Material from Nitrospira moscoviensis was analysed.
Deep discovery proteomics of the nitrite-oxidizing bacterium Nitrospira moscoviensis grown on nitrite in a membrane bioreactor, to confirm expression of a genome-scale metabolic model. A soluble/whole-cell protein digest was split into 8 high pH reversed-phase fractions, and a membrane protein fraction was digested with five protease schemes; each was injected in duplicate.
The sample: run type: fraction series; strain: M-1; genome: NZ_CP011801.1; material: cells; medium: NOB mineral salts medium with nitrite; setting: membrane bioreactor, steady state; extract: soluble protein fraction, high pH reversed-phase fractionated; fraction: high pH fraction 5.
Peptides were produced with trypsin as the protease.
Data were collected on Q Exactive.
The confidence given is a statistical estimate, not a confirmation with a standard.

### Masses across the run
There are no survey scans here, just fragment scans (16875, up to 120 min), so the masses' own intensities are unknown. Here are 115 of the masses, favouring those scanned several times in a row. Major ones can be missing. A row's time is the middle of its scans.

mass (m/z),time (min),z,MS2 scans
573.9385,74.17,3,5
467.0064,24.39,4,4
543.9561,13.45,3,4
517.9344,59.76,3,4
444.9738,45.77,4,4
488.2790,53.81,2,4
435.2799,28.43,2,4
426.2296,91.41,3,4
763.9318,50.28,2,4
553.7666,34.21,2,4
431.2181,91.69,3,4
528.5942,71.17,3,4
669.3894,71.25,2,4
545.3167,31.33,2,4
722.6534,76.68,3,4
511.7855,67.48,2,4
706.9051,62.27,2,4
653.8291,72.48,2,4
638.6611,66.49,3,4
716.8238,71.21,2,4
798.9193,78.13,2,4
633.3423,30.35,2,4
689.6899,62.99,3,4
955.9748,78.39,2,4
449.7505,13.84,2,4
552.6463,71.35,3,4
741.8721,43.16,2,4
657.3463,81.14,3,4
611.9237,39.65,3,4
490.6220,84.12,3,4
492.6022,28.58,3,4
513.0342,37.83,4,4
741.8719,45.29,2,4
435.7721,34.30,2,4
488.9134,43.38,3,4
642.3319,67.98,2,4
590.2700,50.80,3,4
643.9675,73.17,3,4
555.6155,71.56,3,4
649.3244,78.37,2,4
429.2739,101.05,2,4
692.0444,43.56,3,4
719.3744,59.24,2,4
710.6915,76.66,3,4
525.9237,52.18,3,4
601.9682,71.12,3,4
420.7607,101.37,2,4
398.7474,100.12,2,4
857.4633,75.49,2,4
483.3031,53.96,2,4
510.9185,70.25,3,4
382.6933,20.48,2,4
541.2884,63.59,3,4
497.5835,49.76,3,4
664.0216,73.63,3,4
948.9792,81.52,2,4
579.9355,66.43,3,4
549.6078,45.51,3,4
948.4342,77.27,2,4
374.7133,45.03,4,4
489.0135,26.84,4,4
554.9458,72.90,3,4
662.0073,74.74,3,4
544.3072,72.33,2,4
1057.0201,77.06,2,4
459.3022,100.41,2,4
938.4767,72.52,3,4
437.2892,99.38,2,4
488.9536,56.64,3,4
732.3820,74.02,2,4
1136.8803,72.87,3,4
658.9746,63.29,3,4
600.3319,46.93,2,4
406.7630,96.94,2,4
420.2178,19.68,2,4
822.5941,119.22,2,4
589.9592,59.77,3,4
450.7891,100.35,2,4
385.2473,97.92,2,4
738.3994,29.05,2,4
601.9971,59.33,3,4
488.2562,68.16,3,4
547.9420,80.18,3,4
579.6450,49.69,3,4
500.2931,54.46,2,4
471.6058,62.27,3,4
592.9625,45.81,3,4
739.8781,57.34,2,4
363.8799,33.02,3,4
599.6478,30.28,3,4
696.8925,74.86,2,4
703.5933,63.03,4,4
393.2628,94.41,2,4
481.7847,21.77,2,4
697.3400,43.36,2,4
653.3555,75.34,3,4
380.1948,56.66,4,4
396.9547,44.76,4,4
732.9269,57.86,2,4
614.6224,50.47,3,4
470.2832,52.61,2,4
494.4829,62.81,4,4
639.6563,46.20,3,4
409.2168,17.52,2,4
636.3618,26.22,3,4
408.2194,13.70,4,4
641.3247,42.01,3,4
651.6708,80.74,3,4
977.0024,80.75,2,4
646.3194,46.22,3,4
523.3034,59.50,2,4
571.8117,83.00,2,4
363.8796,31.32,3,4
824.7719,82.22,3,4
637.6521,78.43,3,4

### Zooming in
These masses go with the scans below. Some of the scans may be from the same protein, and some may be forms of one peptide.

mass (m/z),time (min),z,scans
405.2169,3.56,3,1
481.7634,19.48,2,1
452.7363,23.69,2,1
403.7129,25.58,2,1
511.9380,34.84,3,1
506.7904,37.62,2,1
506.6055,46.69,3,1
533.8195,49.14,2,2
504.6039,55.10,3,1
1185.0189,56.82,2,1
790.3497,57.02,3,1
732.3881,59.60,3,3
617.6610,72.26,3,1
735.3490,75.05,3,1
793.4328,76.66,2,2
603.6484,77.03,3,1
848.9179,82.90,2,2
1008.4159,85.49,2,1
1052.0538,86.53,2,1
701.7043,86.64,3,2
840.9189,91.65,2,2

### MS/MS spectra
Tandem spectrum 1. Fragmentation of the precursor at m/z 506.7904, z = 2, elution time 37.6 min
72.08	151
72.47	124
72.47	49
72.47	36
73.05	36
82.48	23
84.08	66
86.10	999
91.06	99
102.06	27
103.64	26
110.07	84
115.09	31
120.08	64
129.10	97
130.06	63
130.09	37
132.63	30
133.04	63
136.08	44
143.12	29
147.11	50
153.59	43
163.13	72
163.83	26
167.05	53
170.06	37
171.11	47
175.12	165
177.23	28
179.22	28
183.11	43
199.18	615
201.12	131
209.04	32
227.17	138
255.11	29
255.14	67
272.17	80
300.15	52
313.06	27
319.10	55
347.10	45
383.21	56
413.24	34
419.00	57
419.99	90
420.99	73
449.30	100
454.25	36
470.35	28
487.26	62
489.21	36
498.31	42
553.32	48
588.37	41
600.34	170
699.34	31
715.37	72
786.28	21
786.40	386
Peptide matches:
1) LIADLSQPR (near certain, 99%)
Protein: Putative Oxidoreductase with FAD/NAD(P)-binding domain (NITMOv2_2036, A0A0K2GBY1)
Interpreted peaks: L/I immonium (86.10); y1 (175.12); internal-LS-H2O (183.11); a2 (199.18); internal-LS (201.12); b2 (227.17); y2-NH3 (255.14); y2 (272.17); internal-IAD (300.15); b4 (413.24); y4 (487.26); y5 (600.34); y6 (715.37); y7 (786.40)

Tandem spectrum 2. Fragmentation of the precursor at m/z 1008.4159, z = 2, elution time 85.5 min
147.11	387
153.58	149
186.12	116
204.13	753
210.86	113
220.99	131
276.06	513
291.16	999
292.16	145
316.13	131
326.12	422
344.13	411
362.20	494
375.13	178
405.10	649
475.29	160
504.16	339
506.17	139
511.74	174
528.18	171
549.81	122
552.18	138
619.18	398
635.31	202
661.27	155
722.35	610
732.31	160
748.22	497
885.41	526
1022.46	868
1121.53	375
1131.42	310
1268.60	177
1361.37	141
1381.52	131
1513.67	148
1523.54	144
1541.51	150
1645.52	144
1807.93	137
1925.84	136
Peptide matches:
1) C(pyrocam)TVC(cam)DEFVHYSC(cam)LASGK (likely, 70%)
Protein: Uncharacterized protein (NITMOv2_0580, A0A0K2G7S0), if the peptide is right
Interpreted peaks: y1 (147.11); y2-H2O (186.12); y2 (204.13); internal-C(cam)D (276.06); y3 (291.16); a3 (316.13); b3-H2O (326.12); b3 (344.13); y4 (362.20); internal-VC(cam)D (375.13); internal-C(cam)DE (405.10); y5 (475.29); b4 (504.16); y9²⁺ (511.74); internal-C(cam)DEF (552.18); b5 (619.18); y6 (635.31); y7 (722.35); b6 (748.22); y8 (885.41); y9 (1022.46); y10 (1121.53); b9 (1131.42); y11 (1268.60); b11 (1381.52); b12-H2O (1523.54)

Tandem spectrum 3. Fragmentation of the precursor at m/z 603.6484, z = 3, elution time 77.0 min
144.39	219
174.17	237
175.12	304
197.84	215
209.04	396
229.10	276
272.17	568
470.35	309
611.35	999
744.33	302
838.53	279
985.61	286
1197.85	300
Peptide matches:
1) KAGGDWEPMLLPIEPR (very likely, 90%)
Protein: Uncharacterized protein (NITMOv2_0580, A0A0K2G7S0)
Interpreted peaks: y1 (175.12); internal-PM (229.10); y2 (272.17); y5 (611.35); b7 (744.33)

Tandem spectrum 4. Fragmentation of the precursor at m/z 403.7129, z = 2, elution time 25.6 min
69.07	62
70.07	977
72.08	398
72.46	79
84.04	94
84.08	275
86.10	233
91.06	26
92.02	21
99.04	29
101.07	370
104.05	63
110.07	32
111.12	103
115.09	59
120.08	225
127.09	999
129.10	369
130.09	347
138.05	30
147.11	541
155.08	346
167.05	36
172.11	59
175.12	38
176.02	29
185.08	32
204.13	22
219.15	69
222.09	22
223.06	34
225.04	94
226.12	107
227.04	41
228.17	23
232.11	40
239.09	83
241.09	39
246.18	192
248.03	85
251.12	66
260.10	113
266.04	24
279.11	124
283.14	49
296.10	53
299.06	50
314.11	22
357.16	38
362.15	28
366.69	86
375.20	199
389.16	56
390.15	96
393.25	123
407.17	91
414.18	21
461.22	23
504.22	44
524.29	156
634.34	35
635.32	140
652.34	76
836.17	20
Peptide matches:
1) GPQMFVK (near certain, 99%)
Protein: Uncharacterized protein (NITMOv2_0925, A0A0K2G915)
Interpreted peaks: P immonium (70.07); V immonium (72.08); Q-NH3 immonium (84.04); K-NH3 immonium (84.08); Q immonium (101.07); M immonium (104.05); F immonium (120.08); a2 (127.09); y1-H2O (129.10); y1-NH3 (130.09); y1 (147.11); b2 (155.08); internal-PQ (226.12); y2-H2O (228.17); internal-QM-CO (232.11); y2 (246.18); internal-MF-CO (251.12); internal-QM (260.10); internal-MF (279.11); b3 (283.14); internal-PQM (357.16); y6-NH3²⁺ (366.69); y6²⁺ (375.20); y3 (393.25); internal-QMF (407.17); b4 (414.18); internal-PQMF (504.22); y4 (524.29); y5-NH3 (635.32); y5 (652.34)

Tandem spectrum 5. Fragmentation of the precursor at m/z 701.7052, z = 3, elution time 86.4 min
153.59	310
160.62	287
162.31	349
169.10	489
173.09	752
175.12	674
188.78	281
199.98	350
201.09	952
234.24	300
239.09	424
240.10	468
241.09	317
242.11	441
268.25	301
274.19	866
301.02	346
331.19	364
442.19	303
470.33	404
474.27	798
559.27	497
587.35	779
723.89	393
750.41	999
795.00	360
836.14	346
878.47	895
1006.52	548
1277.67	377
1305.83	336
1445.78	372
Peptide matches:
1) AESTAVVPATGLQQYLAEVR (near certain, 99%)
Protein: RNA polymerase sigma factor (rpoH, A0A0K2G9U6)
Interpreted peaks: internal-PA (169.10); a2 (173.09); y1 (175.12); b2 (201.09); y2 (274.19); b5-H2O (442.19); y4 (474.27); b6 (559.27); y5 (587.35); y6 (750.41); y7 (878.47); y8 (1006.52); y11 (1277.67); y13 (1445.78)

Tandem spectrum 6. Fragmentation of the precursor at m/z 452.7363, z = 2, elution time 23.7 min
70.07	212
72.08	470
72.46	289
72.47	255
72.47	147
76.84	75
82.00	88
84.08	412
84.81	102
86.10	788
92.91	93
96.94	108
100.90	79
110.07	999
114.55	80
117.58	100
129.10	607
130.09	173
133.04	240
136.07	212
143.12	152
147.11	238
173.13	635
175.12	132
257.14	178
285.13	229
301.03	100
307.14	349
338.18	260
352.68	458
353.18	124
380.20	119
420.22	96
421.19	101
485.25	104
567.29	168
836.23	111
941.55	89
Peptide matches:
1) SLHFIC(cam)K (near certain, 99%)
Protein: Phosphoribosylformylglycinamidine synthase subunit PurQ (purQ, A0A0K2G9V6)
Interpreted peaks: K-NH3 immonium (84.08); L/I immonium (86.10); H immonium (110.07); y1-H2O (129.10); y1-NH3 (130.09); C(cam) immonium (133.04); y1 (147.11); a2 (173.13); internal-HF-CO (257.14); internal-HF (285.13); y2 (307.14); b3 (338.18); y5²⁺ (352.68); y3 (420.22); internal-FIC(cam) (421.19); b4 (485.25); y4 (567.29)

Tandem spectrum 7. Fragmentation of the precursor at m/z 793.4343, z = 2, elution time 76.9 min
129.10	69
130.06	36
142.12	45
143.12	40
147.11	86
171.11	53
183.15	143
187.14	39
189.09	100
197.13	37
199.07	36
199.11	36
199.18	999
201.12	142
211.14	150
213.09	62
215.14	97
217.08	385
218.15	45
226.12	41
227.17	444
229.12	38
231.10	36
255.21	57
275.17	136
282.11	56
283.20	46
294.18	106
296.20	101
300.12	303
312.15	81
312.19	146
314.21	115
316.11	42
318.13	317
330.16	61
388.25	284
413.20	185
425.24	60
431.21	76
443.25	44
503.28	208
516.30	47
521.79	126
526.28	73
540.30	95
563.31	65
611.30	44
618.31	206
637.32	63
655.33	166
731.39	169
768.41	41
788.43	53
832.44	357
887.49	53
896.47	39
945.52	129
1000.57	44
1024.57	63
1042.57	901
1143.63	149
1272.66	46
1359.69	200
Peptide matches:
1) LLSETPLTLDDLGAK (near certain, 99%)
Protein: RNA polymerase sigma factor (rpoH, A0A0K2G9U6)
Interpreted peaks: y1-H2O (129.10); internal-LG-CO (143.12); y1 (147.11); internal-LG (171.11); internal-PL-CO (183.15); internal-LT-CO (187.14); internal-SE-CO (189.09); internal-LT-H2O (197.13); internal-SE-H2O (199.07); internal-TP (199.11); a2 (199.18); y2-NH3 (201.12); internal-PL (211.14); internal-ET-H2O (213.09); internal-LT (215.14); internal-SE (217.08); y2 (218.15); b2 (227.17); internal-LD (229.12); internal-ET (231.10); y3 (275.17); internal-TPL-H2O (294.18); b3-H2O (296.20); internal-SET-H2O (300.12); internal-LSE-H2O (312.15); internal-TPL (312.19); b3 (314.21); internal-SET (318.13); internal-LSE (330.16); y4 (388.25); b4-H2O (425.24); internal-LSET (431.21); b4 (443.25); y5 (503.28); y10²⁺ (521.79); b5-H2O (526.28); internal-PLTLD (540.30); y11-H2O²⁺ (563.31); y6 (618.31); internal-PLTLDD (655.33); y7 (731.39); y8 (832.44); y9 (945.52); y10-H2O (1024.57); y10 (1042.57); y11 (1143.63); y12 (1272.66); y13 (1359.69)

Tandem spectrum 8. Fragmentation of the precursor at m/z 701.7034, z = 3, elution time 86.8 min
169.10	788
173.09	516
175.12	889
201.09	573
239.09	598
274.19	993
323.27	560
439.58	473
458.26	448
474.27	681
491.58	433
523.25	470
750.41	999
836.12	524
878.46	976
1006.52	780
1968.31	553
The same precursor as scan 5 and at about the same time. The peaks in common include that scan's b2, y1, y2, y4, y6, y7 and y8.
Peptide matches:
1) AESTAVVPATGLQQYLAEVR (very likely, 90%)
Protein: RNA polymerase sigma factor (rpoH, A0A0K2G9U6)
Interpreted peaks: internal-PA (169.10); a2 (173.09); y1 (175.12); b2 (201.09); y2 (274.19); y4 (474.27); y6 (750.41); y7 (878.46); y8 (1006.52)

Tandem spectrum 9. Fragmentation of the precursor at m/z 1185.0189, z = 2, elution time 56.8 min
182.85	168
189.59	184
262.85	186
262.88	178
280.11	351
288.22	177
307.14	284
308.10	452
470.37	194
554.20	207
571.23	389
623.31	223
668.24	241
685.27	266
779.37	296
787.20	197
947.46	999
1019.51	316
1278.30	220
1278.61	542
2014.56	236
Peptide matches:
1) C(cam)FVPNC(cam)QANPYAPAGTQSVC(cam)K (very likely, 90%)
Protein: Uncharacterized protein (NITMOv2_0925, A0A0K2G915)
Interpreted peaks: a2 (280.11); y2 (307.14); b2 (308.10); internal-PNC(cam)QA (571.23); internal-PNC(cam)QAN (685.27); y7 (779.37); y9 (947.46); y12 (1278.61)

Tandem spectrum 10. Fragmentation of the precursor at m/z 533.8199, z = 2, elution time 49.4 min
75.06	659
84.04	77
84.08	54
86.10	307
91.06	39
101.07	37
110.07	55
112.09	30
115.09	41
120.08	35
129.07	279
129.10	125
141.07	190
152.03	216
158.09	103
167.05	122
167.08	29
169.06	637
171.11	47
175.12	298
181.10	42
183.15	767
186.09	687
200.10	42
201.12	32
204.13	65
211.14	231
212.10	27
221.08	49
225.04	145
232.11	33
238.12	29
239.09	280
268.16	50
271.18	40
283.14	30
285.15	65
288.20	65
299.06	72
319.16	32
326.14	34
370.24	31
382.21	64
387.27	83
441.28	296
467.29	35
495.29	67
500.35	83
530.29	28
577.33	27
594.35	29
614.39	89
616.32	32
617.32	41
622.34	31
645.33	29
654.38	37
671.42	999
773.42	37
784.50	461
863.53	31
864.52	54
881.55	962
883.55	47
Peptide matches:
1) GQPLGNIVLR (near certain, 99%)
Protein: Peptidyl-prolyl cis-trans isomerase (ppiB, A0A0K2GAE0)
Interpreted peaks: Q-NH3 immonium (84.04); L/I immonium (86.10); Q immonium (101.07); R-NH3 immonium (112.09); a2 (158.09); b2-NH3 (169.06); internal-LG (171.11); y1 (175.12); internal-PL-CO (183.15); b2 (186.09); internal-PL (211.14); internal-PLG (268.16); y2-NH3 (271.18); b3 (283.14); internal-LGN (285.15); y2 (288.20); y3-NH3 (370.24); internal-PLGN (382.21); y3 (387.27); y8²⁺ (441.28); internal-PLGNI (495.29); y4 (500.35); y5 (614.39); y6-NH3 (654.38); y6 (671.42); y7 (784.50); y8-NH3 (864.52); y8 (881.55)

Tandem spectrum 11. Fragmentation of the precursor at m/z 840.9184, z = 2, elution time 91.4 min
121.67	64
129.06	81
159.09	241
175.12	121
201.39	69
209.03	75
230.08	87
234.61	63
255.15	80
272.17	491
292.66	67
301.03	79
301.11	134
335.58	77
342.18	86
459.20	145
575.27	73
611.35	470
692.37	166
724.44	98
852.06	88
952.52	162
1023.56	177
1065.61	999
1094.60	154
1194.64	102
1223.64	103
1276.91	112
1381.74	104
Compared with scan 3, the neutral mass is about 128.10 Da lighter. Shared peaks include that scan's y1, y2 and y5.
Peptide matches:
1) AGGDWEPMLLPIEPR (near certain, 99%)
Protein: Uncharacterized protein (NITMOv2_0580, A0A0K2G7S0)
Interpreted peaks: b2 (129.06); W immonium (159.09); y1 (175.12); internal-GGD (230.08); y2-NH3 (255.15); y2 (272.17); b4 (301.11); internal-PML (342.18); y5 (611.35); y6 (724.44); y9 (1065.61); y10 (1194.64)
Probable co-eluting peptide: AGTGGDEAALFAGELFR (2+, m/z 841.41): y6 (692.37); y8 (952.52); y9 (1023.56); y11 (1223.64)

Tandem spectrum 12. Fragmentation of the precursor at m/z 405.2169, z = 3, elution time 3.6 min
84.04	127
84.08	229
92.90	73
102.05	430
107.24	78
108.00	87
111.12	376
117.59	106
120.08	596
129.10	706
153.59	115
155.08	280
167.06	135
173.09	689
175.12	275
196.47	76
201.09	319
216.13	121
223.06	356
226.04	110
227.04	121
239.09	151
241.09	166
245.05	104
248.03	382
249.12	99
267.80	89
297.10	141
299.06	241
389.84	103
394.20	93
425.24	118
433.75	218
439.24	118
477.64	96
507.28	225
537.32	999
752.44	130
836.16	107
Peptide matches:
1) AEFNSKPHKR (near certain, 99%)
Protein: Peptidyl-prolyl cis-trans isomerase (ppiB, A0A0K2GAE0)
Interpreted peaks: E-H2O immonium (84.04); K-NH3 immonium (84.08); E immonium (102.05); F immonium (120.08); a2 (173.09); y1 (175.12); b2 (201.09); y7-NH3²⁺ (425.24); y7²⁺ (433.75); y8²⁺ (507.28); y4 (537.32); y6 (752.44)

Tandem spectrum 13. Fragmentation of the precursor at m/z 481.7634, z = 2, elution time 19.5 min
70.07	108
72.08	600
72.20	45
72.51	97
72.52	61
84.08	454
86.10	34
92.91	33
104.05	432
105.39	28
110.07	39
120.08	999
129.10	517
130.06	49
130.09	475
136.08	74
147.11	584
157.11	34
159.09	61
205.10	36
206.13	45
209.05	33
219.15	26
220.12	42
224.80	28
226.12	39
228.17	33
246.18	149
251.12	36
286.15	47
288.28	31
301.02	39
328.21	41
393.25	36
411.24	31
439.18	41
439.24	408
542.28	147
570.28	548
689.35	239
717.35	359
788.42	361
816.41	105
Compared with scan 4, the neutral mass is about 156.10 Da heavier. Recurring here: scan 4's y1, y2 and y3. Shifted by that mass: scan 4's b3 to 439.24 (b4 here), b4 to 570.28 (b5 here).
Peptide matches:
1) RGPQMFVK (near certain, 98%)
Protein: Uncharacterized protein (NITMOv2_0925, A0A0K2G915)
Interpreted peaks: P immonium (70.07); V immonium (72.08); K-NH3 immonium (84.08); M immonium (104.05); F immonium (120.08); y1-H2O (129.10); y1-NH3 (130.09); y1 (147.11); b4²⁺ (220.12); internal-PQ (226.12); y2-H2O (228.17); y2 (246.18); y3 (393.25); a4 (411.24); b4 (439.24); b5 (570.28); a6 (689.35); b6 (717.35); a7 (788.42); b7 (816.41)

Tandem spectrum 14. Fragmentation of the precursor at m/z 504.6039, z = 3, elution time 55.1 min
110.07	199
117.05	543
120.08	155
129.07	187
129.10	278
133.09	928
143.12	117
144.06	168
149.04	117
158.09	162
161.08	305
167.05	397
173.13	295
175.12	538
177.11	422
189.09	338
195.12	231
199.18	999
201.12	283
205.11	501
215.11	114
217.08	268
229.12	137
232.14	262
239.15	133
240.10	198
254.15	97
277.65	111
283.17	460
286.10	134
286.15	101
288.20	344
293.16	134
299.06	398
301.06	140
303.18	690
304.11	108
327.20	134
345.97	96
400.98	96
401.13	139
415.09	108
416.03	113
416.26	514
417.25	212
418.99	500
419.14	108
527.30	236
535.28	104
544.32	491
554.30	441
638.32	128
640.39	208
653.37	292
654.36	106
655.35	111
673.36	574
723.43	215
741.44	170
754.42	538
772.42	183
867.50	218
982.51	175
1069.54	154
Peptide matches:
1) IIDTSDLTVHELR (near certain, 99%)
Protein: Uncharacterized protein (NITMOv2_1240, A0A0K2G9N9)
Interpreted peaks: H immonium (110.07); y1-NH3 (158.09); y1 (175.12); a2 (199.18); y4²⁺ (277.65); internal-DTS-H2O (286.10); y2 (288.20); internal-DTS (304.11); y3 (417.25); internal-DTSD (419.14); y9²⁺ (535.28); y4 (554.30); y5 (653.37); y6 (754.42); y7 (867.50); y8 (982.51); y9 (1069.54)
Probable co-eluting peptide: KVLEGITVEQLAGR (3+, m/z 504.96): y2 (232.14); y3 (303.18); y4 (416.26); y5 (544.32); y6 (673.36)

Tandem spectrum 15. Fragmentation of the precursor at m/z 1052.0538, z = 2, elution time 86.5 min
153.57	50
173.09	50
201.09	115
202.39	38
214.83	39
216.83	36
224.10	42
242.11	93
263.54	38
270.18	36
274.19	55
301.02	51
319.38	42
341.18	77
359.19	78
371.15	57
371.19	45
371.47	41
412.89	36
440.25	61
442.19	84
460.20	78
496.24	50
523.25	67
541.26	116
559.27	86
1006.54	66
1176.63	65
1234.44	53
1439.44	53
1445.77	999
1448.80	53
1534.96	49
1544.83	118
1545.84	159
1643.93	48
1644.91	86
Same neutral mass as scan 5, in a different charge state and at about the same time. Recurring here: scan 5's b2, b6, y2 and y13.
Peptide matches:
1) AESTAVVPATGLQQYLAEVR (very likely, 90%)
Protein: RNA polymerase sigma factor (rpoH, A0A0K2G9U6)
Interpreted peaks: a2 (173.09); b2 (201.09); internal-AVV (270.18); y2 (274.19); b4-H2O (371.15); internal-PATGL (440.25); b5-H2O (442.19); b5 (460.20); b6-H2O (541.26); b6 (559.27); y10 (1176.63); y13 (1445.77); y14 (1544.83); y14+i (1545.84)

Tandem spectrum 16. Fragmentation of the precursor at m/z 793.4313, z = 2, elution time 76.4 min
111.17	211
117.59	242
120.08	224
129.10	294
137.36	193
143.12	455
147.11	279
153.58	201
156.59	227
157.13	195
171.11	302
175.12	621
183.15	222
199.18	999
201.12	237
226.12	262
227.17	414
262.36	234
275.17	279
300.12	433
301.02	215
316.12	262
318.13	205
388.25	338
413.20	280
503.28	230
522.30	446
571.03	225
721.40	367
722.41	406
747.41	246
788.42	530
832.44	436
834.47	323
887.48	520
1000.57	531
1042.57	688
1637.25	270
Same precursor as scan 7 and at about the same time. Recurring here: scan 7's b2, y1, y3, y4, y5, y8 and y10.
Peptide matches:
1) LLSETPLTLDDLGAK (near certain, 99%)
Protein: RNA polymerase sigma factor (rpoH, A0A0K2G9U6)
Interpreted peaks: y1-H2O (129.10); y1 (147.11); a2 (199.18); y2-NH3 (201.12); b2 (227.17); y3 (275.17); internal-SET-H2O (300.12); internal-SET (318.13); y4 (388.25); y5 (503.28); y8 (832.44); y10 (1042.57)

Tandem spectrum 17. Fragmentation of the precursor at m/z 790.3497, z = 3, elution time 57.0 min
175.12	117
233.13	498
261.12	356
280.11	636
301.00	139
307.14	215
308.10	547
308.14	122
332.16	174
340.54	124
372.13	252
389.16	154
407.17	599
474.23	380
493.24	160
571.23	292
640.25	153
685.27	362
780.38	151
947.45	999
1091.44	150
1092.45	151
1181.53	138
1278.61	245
Same neutral mass as scan 9, in a different charge state and at about the same time. Recurring here: that scan's b2, y2, y9 and y12.
Peptide matches:
1) C(cam)FVPNC(cam)QANPYAPAGTQSVC(cam)K (very likely, 90%)
Protein: Uncharacterized protein (NITMOv2_0925, A0A0K2G915)
Interpreted peaks: internal-PY-CO (233.13); internal-PY (261.12); a2 (280.11); y2 (307.14); b2 (308.10); internal-PYA (332.16); internal-PNC(cam) (372.13); b3-H2O (389.16); b3 (407.17); y9²⁺ (474.23); y4 (493.24); internal-PNC(cam)QA (571.23); internal-PNC(cam)QAN (685.27); y9 (947.45); b9 (1091.44); y12 (1278.61)

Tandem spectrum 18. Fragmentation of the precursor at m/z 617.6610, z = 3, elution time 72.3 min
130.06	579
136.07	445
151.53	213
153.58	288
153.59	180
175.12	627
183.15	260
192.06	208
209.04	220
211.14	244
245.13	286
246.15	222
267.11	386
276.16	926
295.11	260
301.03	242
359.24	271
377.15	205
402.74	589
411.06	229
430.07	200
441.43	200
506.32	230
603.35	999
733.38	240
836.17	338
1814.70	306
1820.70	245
Peptide matches:
1) GGLNLTHSEPLEPFLAR (very likely, 90%)
Protein: Putative Oxidoreductase with FAD/NAD(P)-binding domain (NITMOv2_2036, A0A0K2GBY1)
Interpreted peaks: y1 (175.12); y2 (246.15); y3 (359.24); y4 (506.32); y5 (603.35)

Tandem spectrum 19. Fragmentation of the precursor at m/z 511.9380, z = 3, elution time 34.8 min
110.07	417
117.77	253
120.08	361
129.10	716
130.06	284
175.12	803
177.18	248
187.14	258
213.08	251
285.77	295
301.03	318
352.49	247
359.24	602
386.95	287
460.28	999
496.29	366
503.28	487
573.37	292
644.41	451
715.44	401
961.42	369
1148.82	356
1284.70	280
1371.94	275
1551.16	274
Peptide matches:
1) LRDTM(ox)GEAAITIAR (very likely, 90%)
Protein: Pyruvate carboxylase, subunit A (pycA, A0A0K2GAB2)
Interpreted peaks: y1 (175.12); y3 (359.24); y4 (460.28); y5 (573.37); y6 (644.41); y7 (715.44); b9 (961.42)

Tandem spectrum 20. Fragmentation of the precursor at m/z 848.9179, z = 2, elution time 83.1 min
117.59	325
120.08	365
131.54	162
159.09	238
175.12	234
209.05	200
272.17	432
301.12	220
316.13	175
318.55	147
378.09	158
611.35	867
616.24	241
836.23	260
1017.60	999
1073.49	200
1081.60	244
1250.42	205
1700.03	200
Compared with scan 11, this peptide measures about 16.00 Da heavier. The peaks in common include scan 11's b4, y1, y2 and y5. Shifted by that mass: scan 11's y9 to 1081.60.
Peptide matches:
1) AGGDWEPM(ox)LLPIEPR (very likely, 90%)
Protein: Uncharacterized protein (NITMOv2_0580, A0A0K2G7S0)
Interpreted peaks: W immonium (159.09); y1 (175.12); y2 (272.17); b4 (301.12); internal-WE (316.13); y5 (611.35); b6 (616.24); y9-CH4SO (1017.60); y9 (1081.60)

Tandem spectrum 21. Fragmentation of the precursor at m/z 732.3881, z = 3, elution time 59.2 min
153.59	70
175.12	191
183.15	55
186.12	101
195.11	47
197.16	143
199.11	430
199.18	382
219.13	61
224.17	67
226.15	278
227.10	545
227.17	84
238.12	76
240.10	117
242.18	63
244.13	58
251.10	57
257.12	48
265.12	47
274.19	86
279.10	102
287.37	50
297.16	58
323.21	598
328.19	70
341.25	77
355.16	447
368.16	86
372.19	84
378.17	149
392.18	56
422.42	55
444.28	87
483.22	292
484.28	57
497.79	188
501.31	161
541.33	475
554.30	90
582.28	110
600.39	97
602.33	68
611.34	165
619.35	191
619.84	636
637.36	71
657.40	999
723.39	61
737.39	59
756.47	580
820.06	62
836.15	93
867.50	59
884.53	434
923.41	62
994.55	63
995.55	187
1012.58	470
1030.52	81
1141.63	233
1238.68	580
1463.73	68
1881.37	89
Peptide matches: no confident match
Part of the spectrum fits: LIPEQQVGVNIVR (2+, m/z 732.93): y1 (175.12); b2 (227.17); y2 (274.19); y4 (501.31); y5 (600.39); y6 (657.40); y7 (756.47); y8 (884.53); y10 (1141.63); y11 (1238.68)

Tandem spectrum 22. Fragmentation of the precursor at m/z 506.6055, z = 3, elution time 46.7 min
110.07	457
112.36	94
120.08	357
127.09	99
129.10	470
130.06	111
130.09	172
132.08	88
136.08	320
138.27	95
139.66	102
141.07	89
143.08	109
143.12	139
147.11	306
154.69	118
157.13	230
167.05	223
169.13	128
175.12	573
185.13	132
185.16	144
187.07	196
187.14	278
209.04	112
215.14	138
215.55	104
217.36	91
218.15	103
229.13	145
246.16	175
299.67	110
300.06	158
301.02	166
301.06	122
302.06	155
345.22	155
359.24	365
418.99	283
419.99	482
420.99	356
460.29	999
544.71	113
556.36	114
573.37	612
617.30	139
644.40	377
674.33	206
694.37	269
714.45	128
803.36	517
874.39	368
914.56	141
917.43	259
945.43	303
Compared with scan 19, the neutral mass is about 16.00 Da lighter. The peaks in common include that scan's y1, y3, y4, y5 and y6. Moved by the same mass: scan 19's b9 to 945.43.
Peptide matches:
1) LRDTMGEAAITIAR (near certain, 99%)
Protein: Pyruvate carboxylase, subunit A (pycA, A0A0K2GAB2)
Interpreted peaks: b2-NH3²⁺ (127.09); internal-AA (143.08); internal-AI-CO (157.13); y1 (175.12); internal-AI (185.13); internal-GE (187.07); internal-IT-CO (187.14); internal-IT (215.14); y2-NH3 (229.13); y2 (246.16); y3 (359.24); y4 (460.29); y5 (573.37); b5 (617.30); y6 (644.40); b6 (674.33); y13-NH3²⁺ (694.37); b7 (803.36); b8 (874.39); b9 (945.43)

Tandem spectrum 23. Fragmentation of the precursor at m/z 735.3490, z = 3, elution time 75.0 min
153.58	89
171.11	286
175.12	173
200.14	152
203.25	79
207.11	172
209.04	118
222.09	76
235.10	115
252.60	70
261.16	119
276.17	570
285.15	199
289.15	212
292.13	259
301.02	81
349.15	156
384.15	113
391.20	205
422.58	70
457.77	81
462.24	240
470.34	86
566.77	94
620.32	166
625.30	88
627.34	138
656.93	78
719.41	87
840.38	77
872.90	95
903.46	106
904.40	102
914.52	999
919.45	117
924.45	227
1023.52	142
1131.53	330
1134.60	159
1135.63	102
Peptide matches: unknown
Part of the spectrum fits: SFNVVALDYPSMK (2+, m/z 735.86): b3 (349.15); y4 (462.24); y5 (625.30); y8 (924.45); y9 (1023.52)

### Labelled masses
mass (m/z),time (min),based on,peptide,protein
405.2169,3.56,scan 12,AEFNSKPHKR,ppiB
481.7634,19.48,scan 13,RGPQMFVK,Uncharacterized protein (A0A0K2G915)
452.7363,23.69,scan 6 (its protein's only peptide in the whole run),SLHFIC(cam)K,purQ (rests on one peptide)
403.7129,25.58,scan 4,GPQMFVK,Uncharacterized protein (A0A0K2G915)
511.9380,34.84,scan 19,LRDTM(ox)GEAAITIAR,pycA
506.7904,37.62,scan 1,LIADLSQPR,Putative Oxidoreductase with FAD/NAD(P)-binding domain (A0A0K2GBY1)
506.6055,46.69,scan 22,LRDTMGEAAITIAR,pycA
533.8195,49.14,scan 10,GQPLGNIVLR,ppiB
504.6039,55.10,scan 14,IIDTSDLTVHELR,Uncharacterized protein (A0A0K2G9N9)
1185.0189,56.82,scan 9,C(cam)FVPNC(cam)QANPYAPAGTQSVC(cam)K,Uncharacterized protein (A0A0K2G915)
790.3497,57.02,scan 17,C(cam)FVPNC(cam)QANPYAPAGTQSVC(cam)K,Uncharacterized protein (A0A0K2G915)
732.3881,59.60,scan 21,unknown,-
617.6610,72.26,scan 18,GGLNLTHSEPLEPFLAR,Putative Oxidoreductase with FAD/NAD(P)-binding domain (A0A0K2GBY1)
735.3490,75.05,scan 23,unknown,-
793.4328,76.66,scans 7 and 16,LLSETPLTLDDLGAK,rpoH
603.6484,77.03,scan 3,KAGGDWEPMLLPIEPR,Uncharacterized protein (A0A0K2G7S0)
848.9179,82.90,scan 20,AGGDWEPM(ox)LLPIEPR,Uncharacterized protein (A0A0K2G7S0)
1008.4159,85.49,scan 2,C(pyrocam)TVC(cam)DEFVHYSC(cam)LASGK (uncertain),"Uncharacterized protein (A0A0K2G7S0), if the peptide is right"
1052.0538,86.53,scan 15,AESTAVVPATGLQQYLAEVR,rpoH
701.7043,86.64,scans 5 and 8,AESTAVVPATGLQQYLAEVR,rpoH
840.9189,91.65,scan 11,AGGDWEPMLLPIEPR,Uncharacterized protein (A0A0K2G7S0)

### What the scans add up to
- Scans 1 and 18: 2 peptides of Putative Oxidoreductase with FAD/NAD(P)-binding domain (NITMOv2_2036, A0A0K2GBY1). These scans cover residues 32-48 and 264-272 of its 401 residues.
- Scans 3, 11 and 20: 2 peptides of Uncharacterized protein (NITMOv2_0580, A0A0K2G7S0). These scans cover residues 5-20 of its 96 residues. Scan 2 may belong here too.
- Scans 4, 9, 13 and 17: 3 peptides of Uncharacterized protein (NITMOv2_0925, A0A0K2G915). These scans cover residues 6-26 and 39-46 of its 78 residues.
- Scans 5, 7, 8, 15 and 16: 2 peptides of RNA polymerase sigma factor (rpoH, A0A0K2G9U6). These scans cover residues 48-67 and 285-299 of its 332 residues.
- Scans 10 and 12: 2 peptides of Peptidyl-prolyl cis-trans isomerase (ppiB, A0A0K2GAE0). These scans cover residues 18-27 and 89-98 of its 169 residues.